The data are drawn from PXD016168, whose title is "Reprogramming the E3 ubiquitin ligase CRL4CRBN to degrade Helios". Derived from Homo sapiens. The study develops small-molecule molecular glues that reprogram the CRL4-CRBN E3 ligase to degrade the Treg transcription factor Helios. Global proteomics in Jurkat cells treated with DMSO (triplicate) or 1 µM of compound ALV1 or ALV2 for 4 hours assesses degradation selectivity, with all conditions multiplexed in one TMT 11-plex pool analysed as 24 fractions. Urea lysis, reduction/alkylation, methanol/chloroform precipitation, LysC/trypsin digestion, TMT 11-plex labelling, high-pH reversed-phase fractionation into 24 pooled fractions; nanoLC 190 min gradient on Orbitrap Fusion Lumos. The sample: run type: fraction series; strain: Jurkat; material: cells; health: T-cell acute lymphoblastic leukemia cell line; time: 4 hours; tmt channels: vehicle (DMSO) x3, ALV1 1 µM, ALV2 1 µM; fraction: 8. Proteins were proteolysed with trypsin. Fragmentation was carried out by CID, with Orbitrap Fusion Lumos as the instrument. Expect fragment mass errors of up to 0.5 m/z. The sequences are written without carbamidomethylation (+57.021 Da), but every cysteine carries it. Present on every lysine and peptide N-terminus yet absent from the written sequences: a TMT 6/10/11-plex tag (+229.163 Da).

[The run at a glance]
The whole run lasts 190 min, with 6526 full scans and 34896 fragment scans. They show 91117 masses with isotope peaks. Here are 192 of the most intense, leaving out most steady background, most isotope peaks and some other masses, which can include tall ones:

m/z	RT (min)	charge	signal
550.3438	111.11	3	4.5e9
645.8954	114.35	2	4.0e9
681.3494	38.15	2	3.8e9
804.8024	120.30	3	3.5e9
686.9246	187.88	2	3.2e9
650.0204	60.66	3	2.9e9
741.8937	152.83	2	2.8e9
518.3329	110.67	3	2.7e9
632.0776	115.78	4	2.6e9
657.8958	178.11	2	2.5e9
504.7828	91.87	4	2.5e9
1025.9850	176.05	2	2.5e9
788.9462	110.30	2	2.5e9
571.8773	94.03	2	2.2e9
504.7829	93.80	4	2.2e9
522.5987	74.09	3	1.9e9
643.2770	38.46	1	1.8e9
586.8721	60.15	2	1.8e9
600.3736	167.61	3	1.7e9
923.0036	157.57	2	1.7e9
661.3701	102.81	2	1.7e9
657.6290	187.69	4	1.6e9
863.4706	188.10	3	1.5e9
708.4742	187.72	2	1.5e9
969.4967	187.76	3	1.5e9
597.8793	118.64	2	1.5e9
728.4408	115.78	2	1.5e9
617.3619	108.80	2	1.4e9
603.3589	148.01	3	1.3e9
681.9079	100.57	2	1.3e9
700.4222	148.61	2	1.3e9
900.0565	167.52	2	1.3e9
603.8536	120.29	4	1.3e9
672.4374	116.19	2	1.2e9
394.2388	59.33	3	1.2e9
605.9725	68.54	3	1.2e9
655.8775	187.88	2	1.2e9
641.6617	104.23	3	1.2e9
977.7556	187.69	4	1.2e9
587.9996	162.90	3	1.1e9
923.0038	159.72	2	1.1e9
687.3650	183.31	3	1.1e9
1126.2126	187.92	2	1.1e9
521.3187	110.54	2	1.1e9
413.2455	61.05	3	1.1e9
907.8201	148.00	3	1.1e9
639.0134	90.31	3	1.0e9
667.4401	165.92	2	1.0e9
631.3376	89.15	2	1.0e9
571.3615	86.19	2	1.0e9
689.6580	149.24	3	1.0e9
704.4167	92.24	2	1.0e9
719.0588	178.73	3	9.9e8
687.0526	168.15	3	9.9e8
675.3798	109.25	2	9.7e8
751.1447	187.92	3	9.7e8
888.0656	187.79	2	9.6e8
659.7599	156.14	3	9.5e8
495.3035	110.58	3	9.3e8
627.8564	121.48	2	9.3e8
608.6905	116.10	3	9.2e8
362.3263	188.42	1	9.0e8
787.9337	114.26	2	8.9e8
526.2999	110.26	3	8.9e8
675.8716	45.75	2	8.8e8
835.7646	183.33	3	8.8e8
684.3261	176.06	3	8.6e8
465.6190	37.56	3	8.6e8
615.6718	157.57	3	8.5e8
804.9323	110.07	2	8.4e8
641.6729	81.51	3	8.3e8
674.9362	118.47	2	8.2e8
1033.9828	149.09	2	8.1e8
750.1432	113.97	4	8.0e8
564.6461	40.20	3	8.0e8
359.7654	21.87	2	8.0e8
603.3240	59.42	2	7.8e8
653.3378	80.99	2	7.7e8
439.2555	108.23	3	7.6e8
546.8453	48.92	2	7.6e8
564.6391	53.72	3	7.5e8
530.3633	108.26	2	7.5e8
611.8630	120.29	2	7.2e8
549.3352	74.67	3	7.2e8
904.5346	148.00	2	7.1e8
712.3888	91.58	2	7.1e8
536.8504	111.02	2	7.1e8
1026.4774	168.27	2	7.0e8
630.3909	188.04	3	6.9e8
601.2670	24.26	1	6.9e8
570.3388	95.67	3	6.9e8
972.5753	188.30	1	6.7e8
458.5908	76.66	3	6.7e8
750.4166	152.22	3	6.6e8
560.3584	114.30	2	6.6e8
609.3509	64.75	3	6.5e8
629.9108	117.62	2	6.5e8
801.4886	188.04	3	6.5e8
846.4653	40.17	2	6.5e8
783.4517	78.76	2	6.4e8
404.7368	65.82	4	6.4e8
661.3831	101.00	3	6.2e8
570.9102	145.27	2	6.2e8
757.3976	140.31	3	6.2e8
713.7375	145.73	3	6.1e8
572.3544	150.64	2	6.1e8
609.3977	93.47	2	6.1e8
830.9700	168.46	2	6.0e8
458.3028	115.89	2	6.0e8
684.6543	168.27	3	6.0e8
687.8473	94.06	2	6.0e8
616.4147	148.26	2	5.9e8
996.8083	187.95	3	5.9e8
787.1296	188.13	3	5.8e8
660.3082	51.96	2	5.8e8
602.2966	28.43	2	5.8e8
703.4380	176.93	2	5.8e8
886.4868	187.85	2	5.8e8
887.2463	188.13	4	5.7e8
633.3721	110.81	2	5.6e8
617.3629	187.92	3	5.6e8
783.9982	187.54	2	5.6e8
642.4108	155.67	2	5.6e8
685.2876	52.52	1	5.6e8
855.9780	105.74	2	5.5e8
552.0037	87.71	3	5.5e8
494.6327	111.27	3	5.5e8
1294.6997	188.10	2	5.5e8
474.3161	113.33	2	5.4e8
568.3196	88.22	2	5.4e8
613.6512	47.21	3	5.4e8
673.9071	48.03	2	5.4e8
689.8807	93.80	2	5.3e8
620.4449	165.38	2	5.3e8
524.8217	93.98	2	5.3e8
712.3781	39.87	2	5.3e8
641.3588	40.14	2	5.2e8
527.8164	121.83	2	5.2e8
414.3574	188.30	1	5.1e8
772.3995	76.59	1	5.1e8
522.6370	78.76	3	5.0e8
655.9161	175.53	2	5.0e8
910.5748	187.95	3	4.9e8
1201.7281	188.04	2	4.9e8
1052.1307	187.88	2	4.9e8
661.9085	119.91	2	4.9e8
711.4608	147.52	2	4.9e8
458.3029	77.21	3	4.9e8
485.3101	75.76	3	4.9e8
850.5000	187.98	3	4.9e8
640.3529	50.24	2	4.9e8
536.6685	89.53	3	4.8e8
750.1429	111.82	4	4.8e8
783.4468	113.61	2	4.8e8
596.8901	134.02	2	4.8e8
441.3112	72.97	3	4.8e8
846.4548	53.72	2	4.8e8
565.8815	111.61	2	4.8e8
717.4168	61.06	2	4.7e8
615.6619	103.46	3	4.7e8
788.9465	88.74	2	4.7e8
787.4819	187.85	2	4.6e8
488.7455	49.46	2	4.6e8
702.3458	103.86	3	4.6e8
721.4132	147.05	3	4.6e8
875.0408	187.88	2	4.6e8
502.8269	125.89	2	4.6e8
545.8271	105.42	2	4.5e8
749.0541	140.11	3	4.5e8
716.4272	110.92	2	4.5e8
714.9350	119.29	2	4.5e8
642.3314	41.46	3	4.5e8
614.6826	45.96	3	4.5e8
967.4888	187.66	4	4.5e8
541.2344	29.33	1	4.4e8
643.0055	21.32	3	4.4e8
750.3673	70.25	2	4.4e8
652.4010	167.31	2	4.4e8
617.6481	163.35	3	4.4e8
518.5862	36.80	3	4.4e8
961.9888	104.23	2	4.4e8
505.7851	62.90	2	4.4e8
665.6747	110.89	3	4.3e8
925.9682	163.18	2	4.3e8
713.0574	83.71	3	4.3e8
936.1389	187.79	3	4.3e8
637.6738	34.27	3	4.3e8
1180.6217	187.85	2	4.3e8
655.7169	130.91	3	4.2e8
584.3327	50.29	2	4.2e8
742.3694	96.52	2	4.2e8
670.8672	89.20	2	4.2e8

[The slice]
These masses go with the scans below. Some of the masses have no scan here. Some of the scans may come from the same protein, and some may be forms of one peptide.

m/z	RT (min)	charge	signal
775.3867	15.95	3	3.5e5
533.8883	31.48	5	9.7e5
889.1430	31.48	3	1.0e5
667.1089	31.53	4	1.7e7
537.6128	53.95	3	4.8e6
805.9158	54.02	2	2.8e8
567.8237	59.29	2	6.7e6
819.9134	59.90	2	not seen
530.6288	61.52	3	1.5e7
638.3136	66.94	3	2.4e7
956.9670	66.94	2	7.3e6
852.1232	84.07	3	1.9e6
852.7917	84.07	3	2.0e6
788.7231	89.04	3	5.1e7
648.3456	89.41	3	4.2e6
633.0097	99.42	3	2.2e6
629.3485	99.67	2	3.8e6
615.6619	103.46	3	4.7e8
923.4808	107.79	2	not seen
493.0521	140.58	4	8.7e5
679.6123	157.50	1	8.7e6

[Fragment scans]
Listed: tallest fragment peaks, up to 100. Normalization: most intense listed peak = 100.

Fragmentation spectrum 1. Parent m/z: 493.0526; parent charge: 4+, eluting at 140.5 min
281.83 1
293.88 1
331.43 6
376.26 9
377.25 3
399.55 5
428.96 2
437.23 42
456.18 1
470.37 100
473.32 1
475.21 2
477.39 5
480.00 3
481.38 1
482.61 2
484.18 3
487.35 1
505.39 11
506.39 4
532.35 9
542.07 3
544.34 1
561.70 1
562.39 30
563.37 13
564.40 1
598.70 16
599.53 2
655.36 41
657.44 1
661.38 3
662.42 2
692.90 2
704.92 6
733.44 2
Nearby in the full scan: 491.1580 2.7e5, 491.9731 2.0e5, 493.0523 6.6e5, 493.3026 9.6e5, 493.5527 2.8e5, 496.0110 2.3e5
Best candidate: RPN[Deamidated]GVSAVALLVGEK
Probability: 0.80
From: Splicing factor C9orf78 (C9orf78, Q9NZ63), if the peptide is right
Explained peaks: 331.43 y4^2+ | 376.26 y1 | 377.25 y1 isotope | 480.00 y7^2+ | 505.39 y2 | 542.07 b9^2+ | 562.39 y3 | 563.37 y3 isotope | 598.70 b10^2+ | 655.36 b4 | 661.38 y4 | 704.92 b12^2+

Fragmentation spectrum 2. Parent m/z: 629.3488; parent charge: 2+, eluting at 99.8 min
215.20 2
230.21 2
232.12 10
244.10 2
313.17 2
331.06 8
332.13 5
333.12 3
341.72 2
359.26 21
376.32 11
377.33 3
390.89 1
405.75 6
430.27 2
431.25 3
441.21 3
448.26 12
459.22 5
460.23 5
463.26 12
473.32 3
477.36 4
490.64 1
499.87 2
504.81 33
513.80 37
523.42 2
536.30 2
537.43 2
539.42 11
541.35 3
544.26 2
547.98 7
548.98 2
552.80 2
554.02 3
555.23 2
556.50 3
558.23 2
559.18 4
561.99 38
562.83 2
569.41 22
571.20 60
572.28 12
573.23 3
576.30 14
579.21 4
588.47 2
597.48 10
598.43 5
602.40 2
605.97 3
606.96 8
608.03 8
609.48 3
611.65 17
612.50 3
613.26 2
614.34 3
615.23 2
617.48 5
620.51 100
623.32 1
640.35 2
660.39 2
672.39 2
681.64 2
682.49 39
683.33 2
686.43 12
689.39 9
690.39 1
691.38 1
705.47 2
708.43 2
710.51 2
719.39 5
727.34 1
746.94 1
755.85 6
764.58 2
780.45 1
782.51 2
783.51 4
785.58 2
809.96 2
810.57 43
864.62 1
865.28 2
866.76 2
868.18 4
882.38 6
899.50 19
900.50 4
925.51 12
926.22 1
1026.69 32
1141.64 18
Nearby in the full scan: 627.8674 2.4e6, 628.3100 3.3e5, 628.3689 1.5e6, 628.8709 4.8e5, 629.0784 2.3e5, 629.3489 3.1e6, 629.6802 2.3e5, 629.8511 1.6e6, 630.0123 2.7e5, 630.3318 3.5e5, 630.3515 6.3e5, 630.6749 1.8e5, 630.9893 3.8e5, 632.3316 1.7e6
Best candidate: EPLLQDTNV
Probability: 0.99
From: Hippocampus abundant transcript 1 protein (MFSD14A, Q96MC6)
Explained peaks: 232.12 y2 | 359.26 b1 | 430.27 y4-H2O | 431.25 y4-NH3 | 448.26 y4 | 541.35 a3 | 558.23 y5-H2O | 559.18 y5-NH3 | 569.41 b3 | 576.30 y5 | 620.51 precursor-H2O^2+ | 682.49 b4 | 683.33 b4 isotope | 689.39 y6 | 690.39 y6 isotope | 782.51 a5 | 810.57 b5 | 899.50 y8 | 900.50 y8 isotope | 925.51 b6 | 1026.69 b7

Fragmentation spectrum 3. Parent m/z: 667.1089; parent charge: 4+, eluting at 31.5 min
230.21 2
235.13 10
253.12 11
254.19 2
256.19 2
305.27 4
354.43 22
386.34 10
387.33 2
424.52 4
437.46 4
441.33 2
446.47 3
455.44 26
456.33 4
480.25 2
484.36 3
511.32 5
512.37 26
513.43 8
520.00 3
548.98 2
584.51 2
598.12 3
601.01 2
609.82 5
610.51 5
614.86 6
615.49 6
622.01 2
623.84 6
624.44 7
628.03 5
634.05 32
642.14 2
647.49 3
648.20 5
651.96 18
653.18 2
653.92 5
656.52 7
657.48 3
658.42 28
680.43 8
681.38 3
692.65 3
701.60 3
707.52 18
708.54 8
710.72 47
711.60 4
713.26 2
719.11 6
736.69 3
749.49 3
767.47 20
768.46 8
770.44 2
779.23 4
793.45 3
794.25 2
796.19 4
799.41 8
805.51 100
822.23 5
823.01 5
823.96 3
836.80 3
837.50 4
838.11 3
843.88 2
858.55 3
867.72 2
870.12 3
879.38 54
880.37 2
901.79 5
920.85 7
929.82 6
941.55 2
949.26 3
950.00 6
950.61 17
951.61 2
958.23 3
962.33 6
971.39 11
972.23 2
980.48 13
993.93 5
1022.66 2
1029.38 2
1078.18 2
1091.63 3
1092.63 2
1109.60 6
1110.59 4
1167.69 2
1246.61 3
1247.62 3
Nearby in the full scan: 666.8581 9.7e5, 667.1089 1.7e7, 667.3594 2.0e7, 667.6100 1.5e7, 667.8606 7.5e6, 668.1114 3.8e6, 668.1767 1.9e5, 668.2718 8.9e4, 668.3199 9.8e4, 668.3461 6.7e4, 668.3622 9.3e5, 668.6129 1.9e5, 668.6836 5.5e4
Best candidate: GPGAPASPSASHPQGLDTTPKPH
Probability: 0.99
From: Rho GTPase-activating protein 4 (ARHGAP4, P98171)
Explained peaks: 235.13 y2-H2O | 253.12 y2 | 354.43 y4^2+ | 441.33 b3 | 455.44 y6^2+ | 512.37 b4 | 513.43 b4 isotope | 610.51 y3 | 623.84 b12^2+ | 634.05 y16^3+ | 680.43 b6 | 681.38 b6 isotope | 707.52 y4 | 708.54 y4 isotope | 710.72 y11^2+ | 749.49 b7-H2O | 767.47 b7 | 768.46 b7 isotope | 805.51 b21^3+ | 879.38 b17^2+ | 950.00 y16^2+ | 971.39 b19-H2O^2+ or b19-NH3^2+ | 980.48 b19^2+ | 1022.66 b10 | 1091.63 b11-H2O | 1092.63 b11-H2O isotope | 1109.60 b11 | 1110.59 b11 isotope

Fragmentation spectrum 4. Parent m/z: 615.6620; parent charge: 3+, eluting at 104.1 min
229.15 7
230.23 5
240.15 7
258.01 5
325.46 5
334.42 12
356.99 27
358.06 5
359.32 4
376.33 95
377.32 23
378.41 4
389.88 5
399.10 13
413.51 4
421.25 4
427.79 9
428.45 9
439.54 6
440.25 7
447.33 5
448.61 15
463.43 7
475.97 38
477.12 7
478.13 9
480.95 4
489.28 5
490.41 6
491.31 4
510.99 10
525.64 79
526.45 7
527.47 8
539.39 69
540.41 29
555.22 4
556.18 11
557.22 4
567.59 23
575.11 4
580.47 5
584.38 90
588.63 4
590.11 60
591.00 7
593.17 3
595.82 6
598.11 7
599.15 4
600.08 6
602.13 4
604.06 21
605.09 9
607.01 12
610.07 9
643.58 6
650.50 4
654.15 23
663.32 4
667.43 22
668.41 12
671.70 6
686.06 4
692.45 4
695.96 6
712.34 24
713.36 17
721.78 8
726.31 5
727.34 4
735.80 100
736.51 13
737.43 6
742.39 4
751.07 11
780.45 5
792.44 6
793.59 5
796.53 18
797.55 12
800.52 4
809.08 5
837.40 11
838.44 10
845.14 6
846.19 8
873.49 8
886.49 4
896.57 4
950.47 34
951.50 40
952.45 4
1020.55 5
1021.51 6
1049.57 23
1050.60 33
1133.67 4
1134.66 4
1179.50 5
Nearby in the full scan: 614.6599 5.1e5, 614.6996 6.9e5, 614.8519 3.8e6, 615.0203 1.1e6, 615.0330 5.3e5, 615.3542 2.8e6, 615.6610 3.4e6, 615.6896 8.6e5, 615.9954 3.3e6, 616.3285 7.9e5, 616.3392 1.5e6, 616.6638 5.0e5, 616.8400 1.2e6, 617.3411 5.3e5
Best candidate: ESEDFIVEQYK
Probability: 0.99
From: DNA replication licensing factor MCM6 (MCM6, Q14566)
Explained peaks: 334.42 y3^2+ | 376.33 y1 | 377.32 y1 isotope | 448.61 y5^2+ | 475.97 b6^2+ | 525.64 b7^2+ | 539.39 y2 | 540.41 y2 isotope | 590.11 b8^2+ | 610.07 precursor-H2O^3+ | 654.15 b9^2+ | 667.43 y3 | 668.41 y3 isotope | 735.80 b10^2+ | 796.53 y4 | 837.40 b5 | 950.47 b6 | 1049.57 b7

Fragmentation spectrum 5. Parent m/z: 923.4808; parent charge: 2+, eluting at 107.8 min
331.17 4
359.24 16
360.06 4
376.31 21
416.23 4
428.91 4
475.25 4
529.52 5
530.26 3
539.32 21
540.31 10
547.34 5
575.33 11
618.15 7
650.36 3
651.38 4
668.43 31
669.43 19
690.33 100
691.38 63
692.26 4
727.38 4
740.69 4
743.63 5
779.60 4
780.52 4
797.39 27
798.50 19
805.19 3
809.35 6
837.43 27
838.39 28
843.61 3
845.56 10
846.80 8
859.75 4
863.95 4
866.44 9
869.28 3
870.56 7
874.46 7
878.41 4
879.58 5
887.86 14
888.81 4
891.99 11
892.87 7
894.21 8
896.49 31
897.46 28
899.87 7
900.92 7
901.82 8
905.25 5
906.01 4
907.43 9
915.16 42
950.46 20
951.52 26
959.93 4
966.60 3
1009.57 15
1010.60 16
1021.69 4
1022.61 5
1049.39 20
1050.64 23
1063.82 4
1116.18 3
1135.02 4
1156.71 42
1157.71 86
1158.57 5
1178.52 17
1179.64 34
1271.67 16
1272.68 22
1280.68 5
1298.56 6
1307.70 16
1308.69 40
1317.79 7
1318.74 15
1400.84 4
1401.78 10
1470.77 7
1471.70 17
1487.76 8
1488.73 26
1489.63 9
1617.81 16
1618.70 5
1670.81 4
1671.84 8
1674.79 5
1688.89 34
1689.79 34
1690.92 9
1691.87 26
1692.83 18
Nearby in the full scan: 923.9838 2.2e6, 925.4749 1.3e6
Against scan 4, this peptide measures about 0.98 Da heavier. The peaks in common include that scan's b5, b6, b7, y1 and y2.
Best candidate: ESEDFIVEQ[Deamidated]YK
Probability: 0.99
From: DNA replication licensing factor MCM6 (MCM6, Q14566)
Explained peaks: 331.17 a1 | 359.24 b1 | 360.06 b1 isotope | 376.31 y1 | 539.32 y2 | 540.31 y2 isotope | 547.34 a3 | 575.33 b3 | 650.36 y3-H2O | 651.38 y3-NH3 | 668.43 y3 | 690.33 b4 | 797.39 y4 | 809.35 a5 | 837.43 b5 | 878.41 y5-H2O | 896.49 y5 | 950.46 b6 | 1009.57 y6 | 1049.39 b7 | 1156.71 y7 | 1178.52 b8 | 1271.67 y8 | 1307.70 b9 | 1400.84 y9 | 1487.76 y10

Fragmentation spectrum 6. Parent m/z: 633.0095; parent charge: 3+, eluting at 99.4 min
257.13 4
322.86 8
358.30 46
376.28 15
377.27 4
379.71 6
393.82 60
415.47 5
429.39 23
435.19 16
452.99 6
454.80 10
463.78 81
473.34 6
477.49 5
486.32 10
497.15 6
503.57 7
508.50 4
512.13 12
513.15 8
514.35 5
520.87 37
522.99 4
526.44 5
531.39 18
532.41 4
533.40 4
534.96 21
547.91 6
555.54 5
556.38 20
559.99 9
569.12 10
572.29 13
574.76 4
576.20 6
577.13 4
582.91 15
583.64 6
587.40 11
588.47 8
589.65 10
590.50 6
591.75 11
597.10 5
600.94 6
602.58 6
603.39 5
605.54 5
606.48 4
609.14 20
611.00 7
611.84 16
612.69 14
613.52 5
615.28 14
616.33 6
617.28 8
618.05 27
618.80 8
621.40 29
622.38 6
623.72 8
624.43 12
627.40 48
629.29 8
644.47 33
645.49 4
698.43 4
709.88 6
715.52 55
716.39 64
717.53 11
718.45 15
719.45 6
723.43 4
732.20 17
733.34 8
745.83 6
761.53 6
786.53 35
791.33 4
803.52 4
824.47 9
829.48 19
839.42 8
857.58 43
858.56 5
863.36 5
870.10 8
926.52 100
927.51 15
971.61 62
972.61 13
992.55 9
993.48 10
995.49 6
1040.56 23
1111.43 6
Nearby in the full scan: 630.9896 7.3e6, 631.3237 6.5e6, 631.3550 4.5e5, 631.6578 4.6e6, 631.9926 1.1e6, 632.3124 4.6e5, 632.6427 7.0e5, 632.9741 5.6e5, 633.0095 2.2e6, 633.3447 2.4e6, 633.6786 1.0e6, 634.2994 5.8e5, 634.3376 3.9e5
Best candidate: none found

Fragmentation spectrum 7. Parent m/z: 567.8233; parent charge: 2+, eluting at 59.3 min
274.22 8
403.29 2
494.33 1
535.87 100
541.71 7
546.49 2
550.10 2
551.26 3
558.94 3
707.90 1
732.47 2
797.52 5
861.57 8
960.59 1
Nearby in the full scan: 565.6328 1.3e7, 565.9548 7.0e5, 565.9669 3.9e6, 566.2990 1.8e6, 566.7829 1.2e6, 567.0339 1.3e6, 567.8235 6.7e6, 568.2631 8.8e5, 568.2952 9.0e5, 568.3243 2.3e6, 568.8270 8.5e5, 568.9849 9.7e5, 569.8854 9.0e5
Best candidate: M[Oxidation]LLEEVR
Probability: 0.90
From: Cyclin-dependent kinase 4 inhibitor D (CDKN2D, P55273)
Explained peaks: 274.22 y2 | 403.29 y3 | 558.94 precursor-H2O^2+ | 732.47 b4 | 861.57 b5 | 960.59 b6

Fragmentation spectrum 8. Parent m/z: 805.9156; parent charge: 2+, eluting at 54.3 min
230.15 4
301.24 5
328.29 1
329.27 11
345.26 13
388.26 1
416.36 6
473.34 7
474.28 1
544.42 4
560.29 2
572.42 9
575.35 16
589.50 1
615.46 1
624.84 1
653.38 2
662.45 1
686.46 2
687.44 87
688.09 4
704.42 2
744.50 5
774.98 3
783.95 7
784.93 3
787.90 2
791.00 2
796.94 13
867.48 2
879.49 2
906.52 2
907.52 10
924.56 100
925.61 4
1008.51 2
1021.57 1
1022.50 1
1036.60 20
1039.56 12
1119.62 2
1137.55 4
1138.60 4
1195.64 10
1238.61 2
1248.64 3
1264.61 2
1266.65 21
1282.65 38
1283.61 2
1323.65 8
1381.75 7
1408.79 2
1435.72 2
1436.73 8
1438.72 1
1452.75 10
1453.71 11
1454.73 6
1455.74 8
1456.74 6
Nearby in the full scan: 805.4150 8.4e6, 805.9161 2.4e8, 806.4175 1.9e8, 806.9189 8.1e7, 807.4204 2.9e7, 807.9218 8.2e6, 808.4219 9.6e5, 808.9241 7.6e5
Best candidate: VSGVDGYETEGIR
Probability: 0.99
From: DNA replication licensing factor MCM6 (MCM6, Q14566)
Explained peaks: 301.24 a1 | 329.27 b1 | 345.26 y3 | 416.36 b2 | 473.34 b3 | 544.42 a4 | 572.42 b4 | 575.35 y5 | 686.46 y6-H2O | 687.44 b5 | 704.42 y6 | 744.50 b6 | 796.94 precursor-H2O^2+ | 879.49 a7 | 906.52 y8-H2O | 907.52 b7 | 924.56 y8 | 925.61 y8 isotope | 1008.51 a8 | 1036.60 b8 | 1039.56 y9 | 1119.62 b9-H2O | 1137.55 b9 | 1138.60 y10 | 1195.64 y11 | 1238.61 a10 | 1248.64 b10-H2O | 1264.61 y12-H2O | 1266.65 b10 | 1282.65 y12 | 1283.61 y12 isotope | 1323.65 b11 | 1436.73 b12

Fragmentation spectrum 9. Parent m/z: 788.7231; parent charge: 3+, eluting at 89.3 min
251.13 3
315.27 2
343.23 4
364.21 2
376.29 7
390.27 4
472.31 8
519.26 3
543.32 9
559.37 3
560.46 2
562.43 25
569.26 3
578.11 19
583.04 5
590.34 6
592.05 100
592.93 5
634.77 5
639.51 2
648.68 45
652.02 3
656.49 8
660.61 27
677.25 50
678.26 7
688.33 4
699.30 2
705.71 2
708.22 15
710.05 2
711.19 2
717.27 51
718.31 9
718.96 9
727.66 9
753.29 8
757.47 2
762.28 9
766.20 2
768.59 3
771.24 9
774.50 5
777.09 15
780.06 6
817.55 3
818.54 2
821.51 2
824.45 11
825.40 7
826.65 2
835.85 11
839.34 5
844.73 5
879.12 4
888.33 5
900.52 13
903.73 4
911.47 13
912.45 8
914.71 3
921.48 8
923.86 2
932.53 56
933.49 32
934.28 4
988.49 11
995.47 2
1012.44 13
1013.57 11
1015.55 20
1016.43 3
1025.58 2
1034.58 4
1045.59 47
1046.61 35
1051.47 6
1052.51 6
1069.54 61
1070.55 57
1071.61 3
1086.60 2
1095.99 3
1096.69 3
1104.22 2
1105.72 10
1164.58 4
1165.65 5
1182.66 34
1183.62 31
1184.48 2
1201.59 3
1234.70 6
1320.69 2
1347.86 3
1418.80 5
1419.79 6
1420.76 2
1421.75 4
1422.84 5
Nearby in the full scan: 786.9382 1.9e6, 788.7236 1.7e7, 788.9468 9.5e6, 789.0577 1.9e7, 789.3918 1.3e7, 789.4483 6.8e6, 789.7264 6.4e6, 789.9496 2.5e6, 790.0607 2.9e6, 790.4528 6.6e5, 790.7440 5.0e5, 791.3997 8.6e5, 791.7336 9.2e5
Best candidate: ISEEEDLHLGTSFSAETNR
Probability: 0.99
From: Splicing factor C9orf78 (C9orf78, Q9NZ63)
Explained peaks: 315.27 a1 | 343.23 b1 | 390.27 y3 | 519.26 y4 | 559.37 b3 | 590.34 y5 | 592.05 y11^2+ or b8^2+ | 648.68 b9^2+ | 660.61 y12^2+ | 677.25 y6 or b10^2+ | 688.33 b4 | 717.27 y13^2+ | 727.66 b11^2+ | 771.24 b12^2+ | 774.50 y14^2+ | 817.55 b5 | 824.45 y7 | 825.40 y7 isotope | 844.73 b13^2+ | 911.47 y8 | 912.45 y8 isotope | 932.53 b6 | 933.49 b6 isotope | 1012.44 y9 | 1045.59 b7 | 1046.61 b7 isotope | 1052.51 y10-NH3 | 1069.54 y10 | 1182.66 y11 or b8

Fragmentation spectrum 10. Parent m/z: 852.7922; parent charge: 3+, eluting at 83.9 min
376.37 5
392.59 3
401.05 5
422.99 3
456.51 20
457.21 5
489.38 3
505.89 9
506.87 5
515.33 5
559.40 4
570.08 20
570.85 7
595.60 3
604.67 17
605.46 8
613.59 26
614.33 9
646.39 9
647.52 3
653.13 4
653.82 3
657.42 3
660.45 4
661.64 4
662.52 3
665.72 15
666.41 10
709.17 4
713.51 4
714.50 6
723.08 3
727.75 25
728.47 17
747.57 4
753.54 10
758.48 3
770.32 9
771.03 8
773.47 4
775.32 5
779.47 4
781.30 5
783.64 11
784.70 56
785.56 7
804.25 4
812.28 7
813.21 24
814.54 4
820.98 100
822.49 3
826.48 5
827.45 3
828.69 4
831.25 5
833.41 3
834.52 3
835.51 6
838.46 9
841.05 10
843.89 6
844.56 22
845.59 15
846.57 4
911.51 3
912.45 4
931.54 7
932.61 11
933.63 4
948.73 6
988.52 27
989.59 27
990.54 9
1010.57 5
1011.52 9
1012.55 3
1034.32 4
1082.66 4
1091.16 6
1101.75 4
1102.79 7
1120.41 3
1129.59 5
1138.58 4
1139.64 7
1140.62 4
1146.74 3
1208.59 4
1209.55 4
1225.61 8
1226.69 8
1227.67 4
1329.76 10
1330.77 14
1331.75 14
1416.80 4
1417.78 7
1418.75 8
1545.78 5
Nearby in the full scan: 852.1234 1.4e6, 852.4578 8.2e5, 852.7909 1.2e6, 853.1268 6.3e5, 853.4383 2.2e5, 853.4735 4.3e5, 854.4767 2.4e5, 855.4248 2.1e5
Best candidate: SPTMHQVQSPMLGSPSGNLK as its M+2 isotope
Probability: 0.95
From: B-cell CLL/lymphoma 9 protein (BCL9, O00512)
Explained peaks: 376.37 y1 | 456.51 b6^2+ | 489.38 y2 | 505.89 b7^2+ | 515.33 b3 | 570.08 b8^2+ | 613.59 b9^2+ | 646.39 b4 | 647.52 b4 isotope | 660.45 y4 | 665.72 y11^2+ | 727.75 b11^2+ | 747.57 y5 | 822.49 y14^2+ | 844.56 y6 | 845.59 y6 isotope | 911.51 b6 | 931.54 y7 | 988.52 y8 | 1010.57 b7 | 1011.52 y17-H2O^2+ | 1101.75 y9 | 1138.58 b8 | 1208.59 b9-NH3 | 1225.61 b9 | 1329.76 y11 | 1416.80 y12

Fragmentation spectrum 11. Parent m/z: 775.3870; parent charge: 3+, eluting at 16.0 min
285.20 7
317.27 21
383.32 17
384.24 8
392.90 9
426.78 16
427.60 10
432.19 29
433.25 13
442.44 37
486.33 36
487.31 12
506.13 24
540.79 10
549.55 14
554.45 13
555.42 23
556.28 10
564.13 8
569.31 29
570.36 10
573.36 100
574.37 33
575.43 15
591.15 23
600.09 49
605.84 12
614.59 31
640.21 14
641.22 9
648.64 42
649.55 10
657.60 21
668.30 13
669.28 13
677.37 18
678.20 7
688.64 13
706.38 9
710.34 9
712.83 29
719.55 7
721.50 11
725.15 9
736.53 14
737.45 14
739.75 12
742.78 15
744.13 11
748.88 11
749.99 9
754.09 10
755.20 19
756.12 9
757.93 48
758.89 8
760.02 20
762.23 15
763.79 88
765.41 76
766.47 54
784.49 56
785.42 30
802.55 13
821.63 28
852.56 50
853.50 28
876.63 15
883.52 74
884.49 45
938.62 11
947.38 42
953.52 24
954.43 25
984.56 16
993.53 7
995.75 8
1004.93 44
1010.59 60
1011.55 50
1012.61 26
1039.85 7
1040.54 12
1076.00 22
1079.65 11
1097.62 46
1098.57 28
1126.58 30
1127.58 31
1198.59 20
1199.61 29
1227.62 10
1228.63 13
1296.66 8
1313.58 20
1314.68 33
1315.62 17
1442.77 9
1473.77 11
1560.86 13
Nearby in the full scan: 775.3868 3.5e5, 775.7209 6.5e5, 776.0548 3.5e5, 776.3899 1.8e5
Best candidate: QGASPNVQDTSGTSPVHDAAR
Probability: 0.99
From: Cyclin-dependent kinase 4 inhibitor D (CDKN2D, P55273)
Explained peaks: 285.20 y5^2+ | 317.27 y3 | 383.32 y7^2+ | 426.78 y8^2+ | 432.19 y4 | 442.44 b7^2+ | 486.33 b3 | 487.31 b3 isotope | 549.55 y11^2+ | 564.13 b9^2+ | 569.31 y5 | 570.36 y5 isotope | 573.36 b4 | 574.37 b4 isotope | 600.09 y12^2+ | 614.59 b10^2+ | 657.60 y13^2+ | 668.30 y6 | 677.37 b12-H2O^2+ | 721.50 y14^2+ | 765.41 y7 | 784.49 b6 | 785.42 b6 isotope | 852.56 y8 | 853.50 y8 isotope | 876.63 y17^2+ | 883.52 b7 | 884.49 b7 isotope | 947.38 b17^2+ | 953.52 y9 | 1004.93 b18^2+ | 1010.59 y10 | 1039.85 b19^2+ | 1097.62 y11 | 1098.57 y11 isotope | 1126.58 b9 | 1198.59 y12 | 1227.62 b10 | 1313.58 y13 | 1314.68 b11 | 1315.62 b11 isotope

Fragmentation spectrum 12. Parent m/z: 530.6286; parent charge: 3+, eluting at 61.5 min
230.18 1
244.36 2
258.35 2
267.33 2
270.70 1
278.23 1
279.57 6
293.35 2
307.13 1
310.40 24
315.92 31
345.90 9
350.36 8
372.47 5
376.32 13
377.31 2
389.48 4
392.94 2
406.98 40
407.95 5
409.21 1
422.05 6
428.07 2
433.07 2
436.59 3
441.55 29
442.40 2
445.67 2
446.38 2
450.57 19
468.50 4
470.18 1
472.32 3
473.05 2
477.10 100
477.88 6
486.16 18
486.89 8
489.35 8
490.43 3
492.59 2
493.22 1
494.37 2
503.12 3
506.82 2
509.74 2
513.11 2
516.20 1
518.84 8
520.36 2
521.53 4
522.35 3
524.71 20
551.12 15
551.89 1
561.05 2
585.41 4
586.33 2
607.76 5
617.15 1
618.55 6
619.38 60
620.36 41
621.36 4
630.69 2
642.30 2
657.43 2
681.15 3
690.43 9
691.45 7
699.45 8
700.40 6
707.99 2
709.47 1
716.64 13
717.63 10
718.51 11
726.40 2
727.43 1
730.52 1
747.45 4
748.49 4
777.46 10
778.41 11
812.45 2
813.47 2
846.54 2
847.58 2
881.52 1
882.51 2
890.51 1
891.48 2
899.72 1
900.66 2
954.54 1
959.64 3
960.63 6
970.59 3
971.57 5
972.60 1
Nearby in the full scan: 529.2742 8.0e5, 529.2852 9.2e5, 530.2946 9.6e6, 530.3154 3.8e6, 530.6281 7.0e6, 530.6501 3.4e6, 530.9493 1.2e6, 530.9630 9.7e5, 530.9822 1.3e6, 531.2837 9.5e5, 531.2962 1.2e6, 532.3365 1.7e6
Best candidate: QNINLSAPIM[Oxidation]SR as its M+1 isotope
Probability: 0.99
From: DNA replication licensing factor MCM6 (MCM6, Q14566)
Explained peaks: 310.40 y5^2+ | 345.90 y6^2+ | 350.36 b4^2+ | 406.98 b5^2+ | 441.55 b6-H2O^2+ | 450.57 b6^2+ | 472.32 b2 | 477.10 b7-H2O^2+ | 486.16 b7^2+ | 524.71 precursor-H2O^3+ | 585.41 b3 | 619.38 y5 | 690.43 y6 | 699.45 b4 | 777.46 y7 | 812.45 b5 | 970.59 b7

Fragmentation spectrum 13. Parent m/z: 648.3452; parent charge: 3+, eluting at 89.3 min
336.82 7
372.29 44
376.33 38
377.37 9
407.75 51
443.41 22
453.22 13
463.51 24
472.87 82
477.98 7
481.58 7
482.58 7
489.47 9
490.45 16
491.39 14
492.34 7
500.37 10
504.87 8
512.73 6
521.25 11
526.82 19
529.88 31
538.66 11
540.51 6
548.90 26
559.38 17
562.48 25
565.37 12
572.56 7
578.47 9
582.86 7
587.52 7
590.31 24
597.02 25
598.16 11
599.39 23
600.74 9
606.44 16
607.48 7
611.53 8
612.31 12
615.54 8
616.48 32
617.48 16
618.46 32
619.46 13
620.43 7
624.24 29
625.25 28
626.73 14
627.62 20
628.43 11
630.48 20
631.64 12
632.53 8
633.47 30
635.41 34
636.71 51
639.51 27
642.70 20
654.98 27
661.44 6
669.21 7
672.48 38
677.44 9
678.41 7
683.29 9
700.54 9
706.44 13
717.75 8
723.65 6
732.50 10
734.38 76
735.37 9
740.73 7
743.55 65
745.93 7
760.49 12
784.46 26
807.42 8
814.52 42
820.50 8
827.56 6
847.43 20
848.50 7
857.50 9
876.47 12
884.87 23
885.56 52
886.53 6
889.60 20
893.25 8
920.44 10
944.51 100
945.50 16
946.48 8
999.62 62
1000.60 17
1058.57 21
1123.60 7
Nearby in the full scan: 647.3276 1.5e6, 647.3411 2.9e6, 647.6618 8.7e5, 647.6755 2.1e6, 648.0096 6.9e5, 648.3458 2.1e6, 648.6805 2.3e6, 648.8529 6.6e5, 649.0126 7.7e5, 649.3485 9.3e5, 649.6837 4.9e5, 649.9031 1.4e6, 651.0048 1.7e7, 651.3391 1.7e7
Best candidate: TS[Formyl]ILAAANPISGHYDR
Probability: 0.55
Lower-ranked matches: T[Formyl]SILAAANPISGHYDR [0.35]
From: DNA replication licensing factor MCM6 (MCM6, Q14566)
Explained peaks (top candidate): 453.22 y3 | 472.87 y8^2+ | 500.37 b8^2+ or y14^3+ | 529.88 y9^2+ | 548.90 b9^2+ | 559.38 b3 | 565.37 y10^2+ | 590.31 y4 | 600.74 y11^2+ | 636.71 y12^2+ | 642.70 precursor-H2O^3+ | 672.48 b4 | 677.44 b12^2+ | 734.38 y6 | 735.37 y6 isotope | 743.55 b5 | 745.93 b13^2+ | 814.52 b6 | 827.56 b14^2+ | 847.43 y7 | 848.50 y7 isotope | 885.56 b7 | 886.53 b7 isotope | 944.51 y8 | 945.50 y8 isotope | 999.62 b8 | 1000.60 b8 isotope | 1058.57 y9

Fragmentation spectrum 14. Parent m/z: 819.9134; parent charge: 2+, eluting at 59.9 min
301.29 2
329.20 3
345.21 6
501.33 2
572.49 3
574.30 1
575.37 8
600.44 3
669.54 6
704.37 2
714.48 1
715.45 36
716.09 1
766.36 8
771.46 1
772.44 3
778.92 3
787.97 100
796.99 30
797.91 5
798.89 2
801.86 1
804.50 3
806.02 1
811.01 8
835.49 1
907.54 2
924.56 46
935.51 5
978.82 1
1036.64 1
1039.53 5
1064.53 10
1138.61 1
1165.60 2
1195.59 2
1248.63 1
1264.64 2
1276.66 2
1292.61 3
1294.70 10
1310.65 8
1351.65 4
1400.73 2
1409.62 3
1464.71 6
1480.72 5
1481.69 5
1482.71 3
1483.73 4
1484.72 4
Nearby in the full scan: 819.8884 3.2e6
Compared with scan 8, the neutral mass is about 28.00 Da heavier. Shared peaks include scan 8's b1, y3, y5, y8, y9 and y11. Shifted by that mass: that scan's b3 to 501.33, b4 to 600.44, b5 to 715.45, b6 to 772.44, b7 to 935.51.
Best candidate: VS[Formyl]GVDGYETEGIR
Probability: 0.90
From: DNA replication licensing factor MCM6 (MCM6, Q14566)
Explained peaks: 301.29 a1 | 329.20 b1 | 345.21 y3 | 501.33 b3 | 572.49 a4 | 575.37 y5 | 600.44 b4 | 715.45 b5 | 772.44 b6 | 811.01 precursor-H2O^2+ | 924.56 y8 | 935.51 b7 | 1039.53 y9 | 1064.53 b8 | 1165.60 b9 | 1195.59 y11 | 1276.66 b10-H2O | 1292.61 y12-H2O | 1294.70 b10 | 1310.65 y12 | 1351.65 b11 | 1464.71 b12

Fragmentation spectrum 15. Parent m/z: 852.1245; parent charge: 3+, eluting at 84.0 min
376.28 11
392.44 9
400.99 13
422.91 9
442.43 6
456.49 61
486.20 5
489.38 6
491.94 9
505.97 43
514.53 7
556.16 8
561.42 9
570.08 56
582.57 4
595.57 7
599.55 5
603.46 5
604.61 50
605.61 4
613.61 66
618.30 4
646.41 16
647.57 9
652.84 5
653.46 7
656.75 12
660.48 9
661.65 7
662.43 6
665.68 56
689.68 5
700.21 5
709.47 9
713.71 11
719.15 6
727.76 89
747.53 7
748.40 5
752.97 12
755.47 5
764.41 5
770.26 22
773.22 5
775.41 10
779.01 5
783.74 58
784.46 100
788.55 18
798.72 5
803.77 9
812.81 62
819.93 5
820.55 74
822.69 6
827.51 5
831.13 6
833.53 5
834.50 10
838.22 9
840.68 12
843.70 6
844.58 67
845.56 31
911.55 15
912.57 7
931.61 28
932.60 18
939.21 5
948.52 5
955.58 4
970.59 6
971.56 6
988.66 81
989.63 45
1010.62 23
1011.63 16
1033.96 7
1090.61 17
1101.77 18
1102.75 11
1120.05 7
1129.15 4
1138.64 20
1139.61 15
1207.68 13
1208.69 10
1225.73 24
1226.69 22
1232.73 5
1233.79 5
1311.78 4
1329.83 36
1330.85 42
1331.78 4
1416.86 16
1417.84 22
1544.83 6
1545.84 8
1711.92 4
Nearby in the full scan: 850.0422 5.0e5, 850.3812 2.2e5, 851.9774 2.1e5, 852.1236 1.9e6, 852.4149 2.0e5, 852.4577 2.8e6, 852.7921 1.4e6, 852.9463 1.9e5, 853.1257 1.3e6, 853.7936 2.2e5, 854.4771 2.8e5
Best candidate: SPTMHQVQSPMLGSPSGNLK
Probability: 0.99
From: B-cell CLL/lymphoma 9 protein (BCL9, O00512)
Explained peaks: 376.28 y1 | 392.44 b5^2+ | 422.91 y6^2+ | 456.49 b6^2+ | 489.38 y2 | 505.97 b7^2+ | 570.08 b8^2+ | 603.46 y3 | 613.61 b9^2+ | 646.41 b4 | 647.57 b4 isotope | 660.48 y4 | 665.68 y11^2+ | 727.76 b11^2+ | 747.53 y5 | 748.40 y5 isotope | 755.47 a5 | 773.22 y13^2+ | 783.74 b12^2+ | 812.81 b13^2+ | 822.69 y14^2+ | 844.58 y6 | 845.56 y6 isotope | 911.55 b6 | 912.57 b6 isotope | 931.61 y7 | 932.60 y7 isotope | 970.59 y8-H2O | 988.66 y8 | 989.63 y8 isotope | 1010.62 b7 | 1011.63 b7 isotope | 1101.77 y9 | 1102.75 y9 isotope | 1138.64 b8 | 1139.61 b8 isotope | 1207.68 b9-H2O | 1225.73 b9 | 1226.69 b9 isotope | 1232.73 y10 | 1311.78 y11-H2O | 1329.83 y11 | 1416.86 y12 | 1544.83 y13

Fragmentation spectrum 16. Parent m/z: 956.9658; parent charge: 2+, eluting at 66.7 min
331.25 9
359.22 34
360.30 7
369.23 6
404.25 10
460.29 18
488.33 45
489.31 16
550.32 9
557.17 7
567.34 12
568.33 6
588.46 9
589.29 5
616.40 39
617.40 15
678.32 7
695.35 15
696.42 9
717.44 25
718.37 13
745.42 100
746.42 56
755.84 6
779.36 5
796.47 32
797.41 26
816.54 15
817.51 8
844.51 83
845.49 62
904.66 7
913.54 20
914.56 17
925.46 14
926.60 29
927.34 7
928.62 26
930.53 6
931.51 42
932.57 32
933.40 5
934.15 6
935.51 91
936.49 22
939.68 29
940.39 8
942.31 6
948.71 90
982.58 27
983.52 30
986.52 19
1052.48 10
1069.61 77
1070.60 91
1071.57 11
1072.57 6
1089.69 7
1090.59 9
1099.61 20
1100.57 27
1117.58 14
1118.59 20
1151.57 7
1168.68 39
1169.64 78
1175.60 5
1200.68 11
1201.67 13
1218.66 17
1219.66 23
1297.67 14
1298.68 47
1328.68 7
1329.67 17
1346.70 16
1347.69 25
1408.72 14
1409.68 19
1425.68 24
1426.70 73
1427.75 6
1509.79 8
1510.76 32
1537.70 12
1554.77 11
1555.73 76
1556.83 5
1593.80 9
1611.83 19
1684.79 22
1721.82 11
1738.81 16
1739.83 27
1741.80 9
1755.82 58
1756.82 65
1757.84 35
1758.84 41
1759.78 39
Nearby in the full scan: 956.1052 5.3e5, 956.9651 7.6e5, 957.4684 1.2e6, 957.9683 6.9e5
Best candidate: EEQEVSWTQYTQR
Probability: 0.99
From: Rho GTPase-activating protein 4 (ARHGAP4, P98171)
Explained peaks: 331.25 a1 | 359.22 b1 | 360.30 b1 isotope | 404.25 y3 | 460.29 a2 | 488.33 b2 | 489.31 b2 isotope | 550.32 y4-NH3 | 567.34 y4 | 588.46 a3 | 616.40 b3 | 617.40 b3 isotope | 678.32 y5-NH3 | 695.35 y5 | 696.42 y5 isotope | 717.44 a4 | 745.42 b4 | 746.42 b4 isotope | 779.36 y6-NH3 | 796.47 y6 | 816.54 a5 | 844.51 b5 | 913.54 b6-H2O | 931.51 b6 | 932.57 b6 isotope | 982.58 y7 | 1069.61 y8 | 1089.69 a7 | 1099.61 b7-H2O | 1100.57 b7-NH3 | 1117.58 b7 | 1151.57 y9-NH3 | 1168.68 y9 | 1200.68 b8-H2O | 1201.67 b8-NH3 | 1218.66 b8 | 1297.67 y10 | 1328.68 b9-H2O | 1329.67 b9-NH3 | 1346.70 b9 | 1408.72 y11-NH3 | 1425.68 y11 | 1509.79 b10 | 1554.77 y12 | 1593.80 b11-NH3 | 1721.82 b12-NH3 | 1738.81 b12

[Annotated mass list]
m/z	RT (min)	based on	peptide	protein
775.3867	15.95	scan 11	QGASPNVQDTSGTSPVHDAAR	CDKN2D
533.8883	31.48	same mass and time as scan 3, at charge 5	GPGAPASPSASHPQGLDTTPKPH	ARHGAP4
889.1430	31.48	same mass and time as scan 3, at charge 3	GPGAPASPSASHPQGLDTTPKPH	ARHGAP4
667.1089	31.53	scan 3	GPGAPASPSASHPQGLDTTPKPH	ARHGAP4
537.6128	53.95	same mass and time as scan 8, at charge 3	VSGVDGYETEGIR	MCM6
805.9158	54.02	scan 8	VSGVDGYETEGIR	MCM6
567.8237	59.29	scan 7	M[Oxidation]LLEEVR	CDKN2D
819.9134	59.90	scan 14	VS[Formyl]GVDGYETEGIR	MCM6
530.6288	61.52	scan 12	QNINLSAPIM[Oxidation]SR as its M+1 isotope	MCM6
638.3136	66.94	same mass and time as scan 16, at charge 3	EEQEVSWTQYTQR	ARHGAP4
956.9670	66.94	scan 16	EEQEVSWTQYTQR	ARHGAP4
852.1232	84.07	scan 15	SPTMHQVQSPMLGSPSGNLK	BCL9
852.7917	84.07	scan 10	SPTMHQVQSPMLGSPSGNLK as its M+2 isotope	BCL9
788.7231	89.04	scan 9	ISEEEDLHLGTSFSAETNR	C9orf78
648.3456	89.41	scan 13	TS[Formyl]ILAAANPISGHYDR (site uncertain)	MCM6
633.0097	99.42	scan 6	unlabelled	-
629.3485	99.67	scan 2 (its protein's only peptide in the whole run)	EPLLQDTNV	MFSD14A (rests on one peptide)
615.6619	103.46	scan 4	ESEDFIVEQYK	MCM6
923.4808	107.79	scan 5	ESEDFIVEQ[Deamidated]YK	MCM6
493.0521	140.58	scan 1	RPN[Deamidated]GVSAVALLVGEK (uncertain)	C9orf78, if the peptide is right
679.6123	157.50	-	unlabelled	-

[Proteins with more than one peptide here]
- Scans 3 and 16: 2 peptides of Rho GTPase-activating protein 4 (ARHGAP4, P98171). These scans cover residues 474-486 and 924-946 of its 946 residues.
- Scans 4, 5, 8, 12, 13 and 14: 4 peptides of DNA replication licensing factor MCM6 (MCM6, Q14566). These scans cover residues 270-282, 497-512, 518-529 and 589-599 of its 821 residues.
- Scans 7 and 11: 2 peptides of Cyclin-dependent kinase 4 inhibitor D (CDKN2D, P55273). These scans cover residues 1-7 and 63-83 of its 166 residues.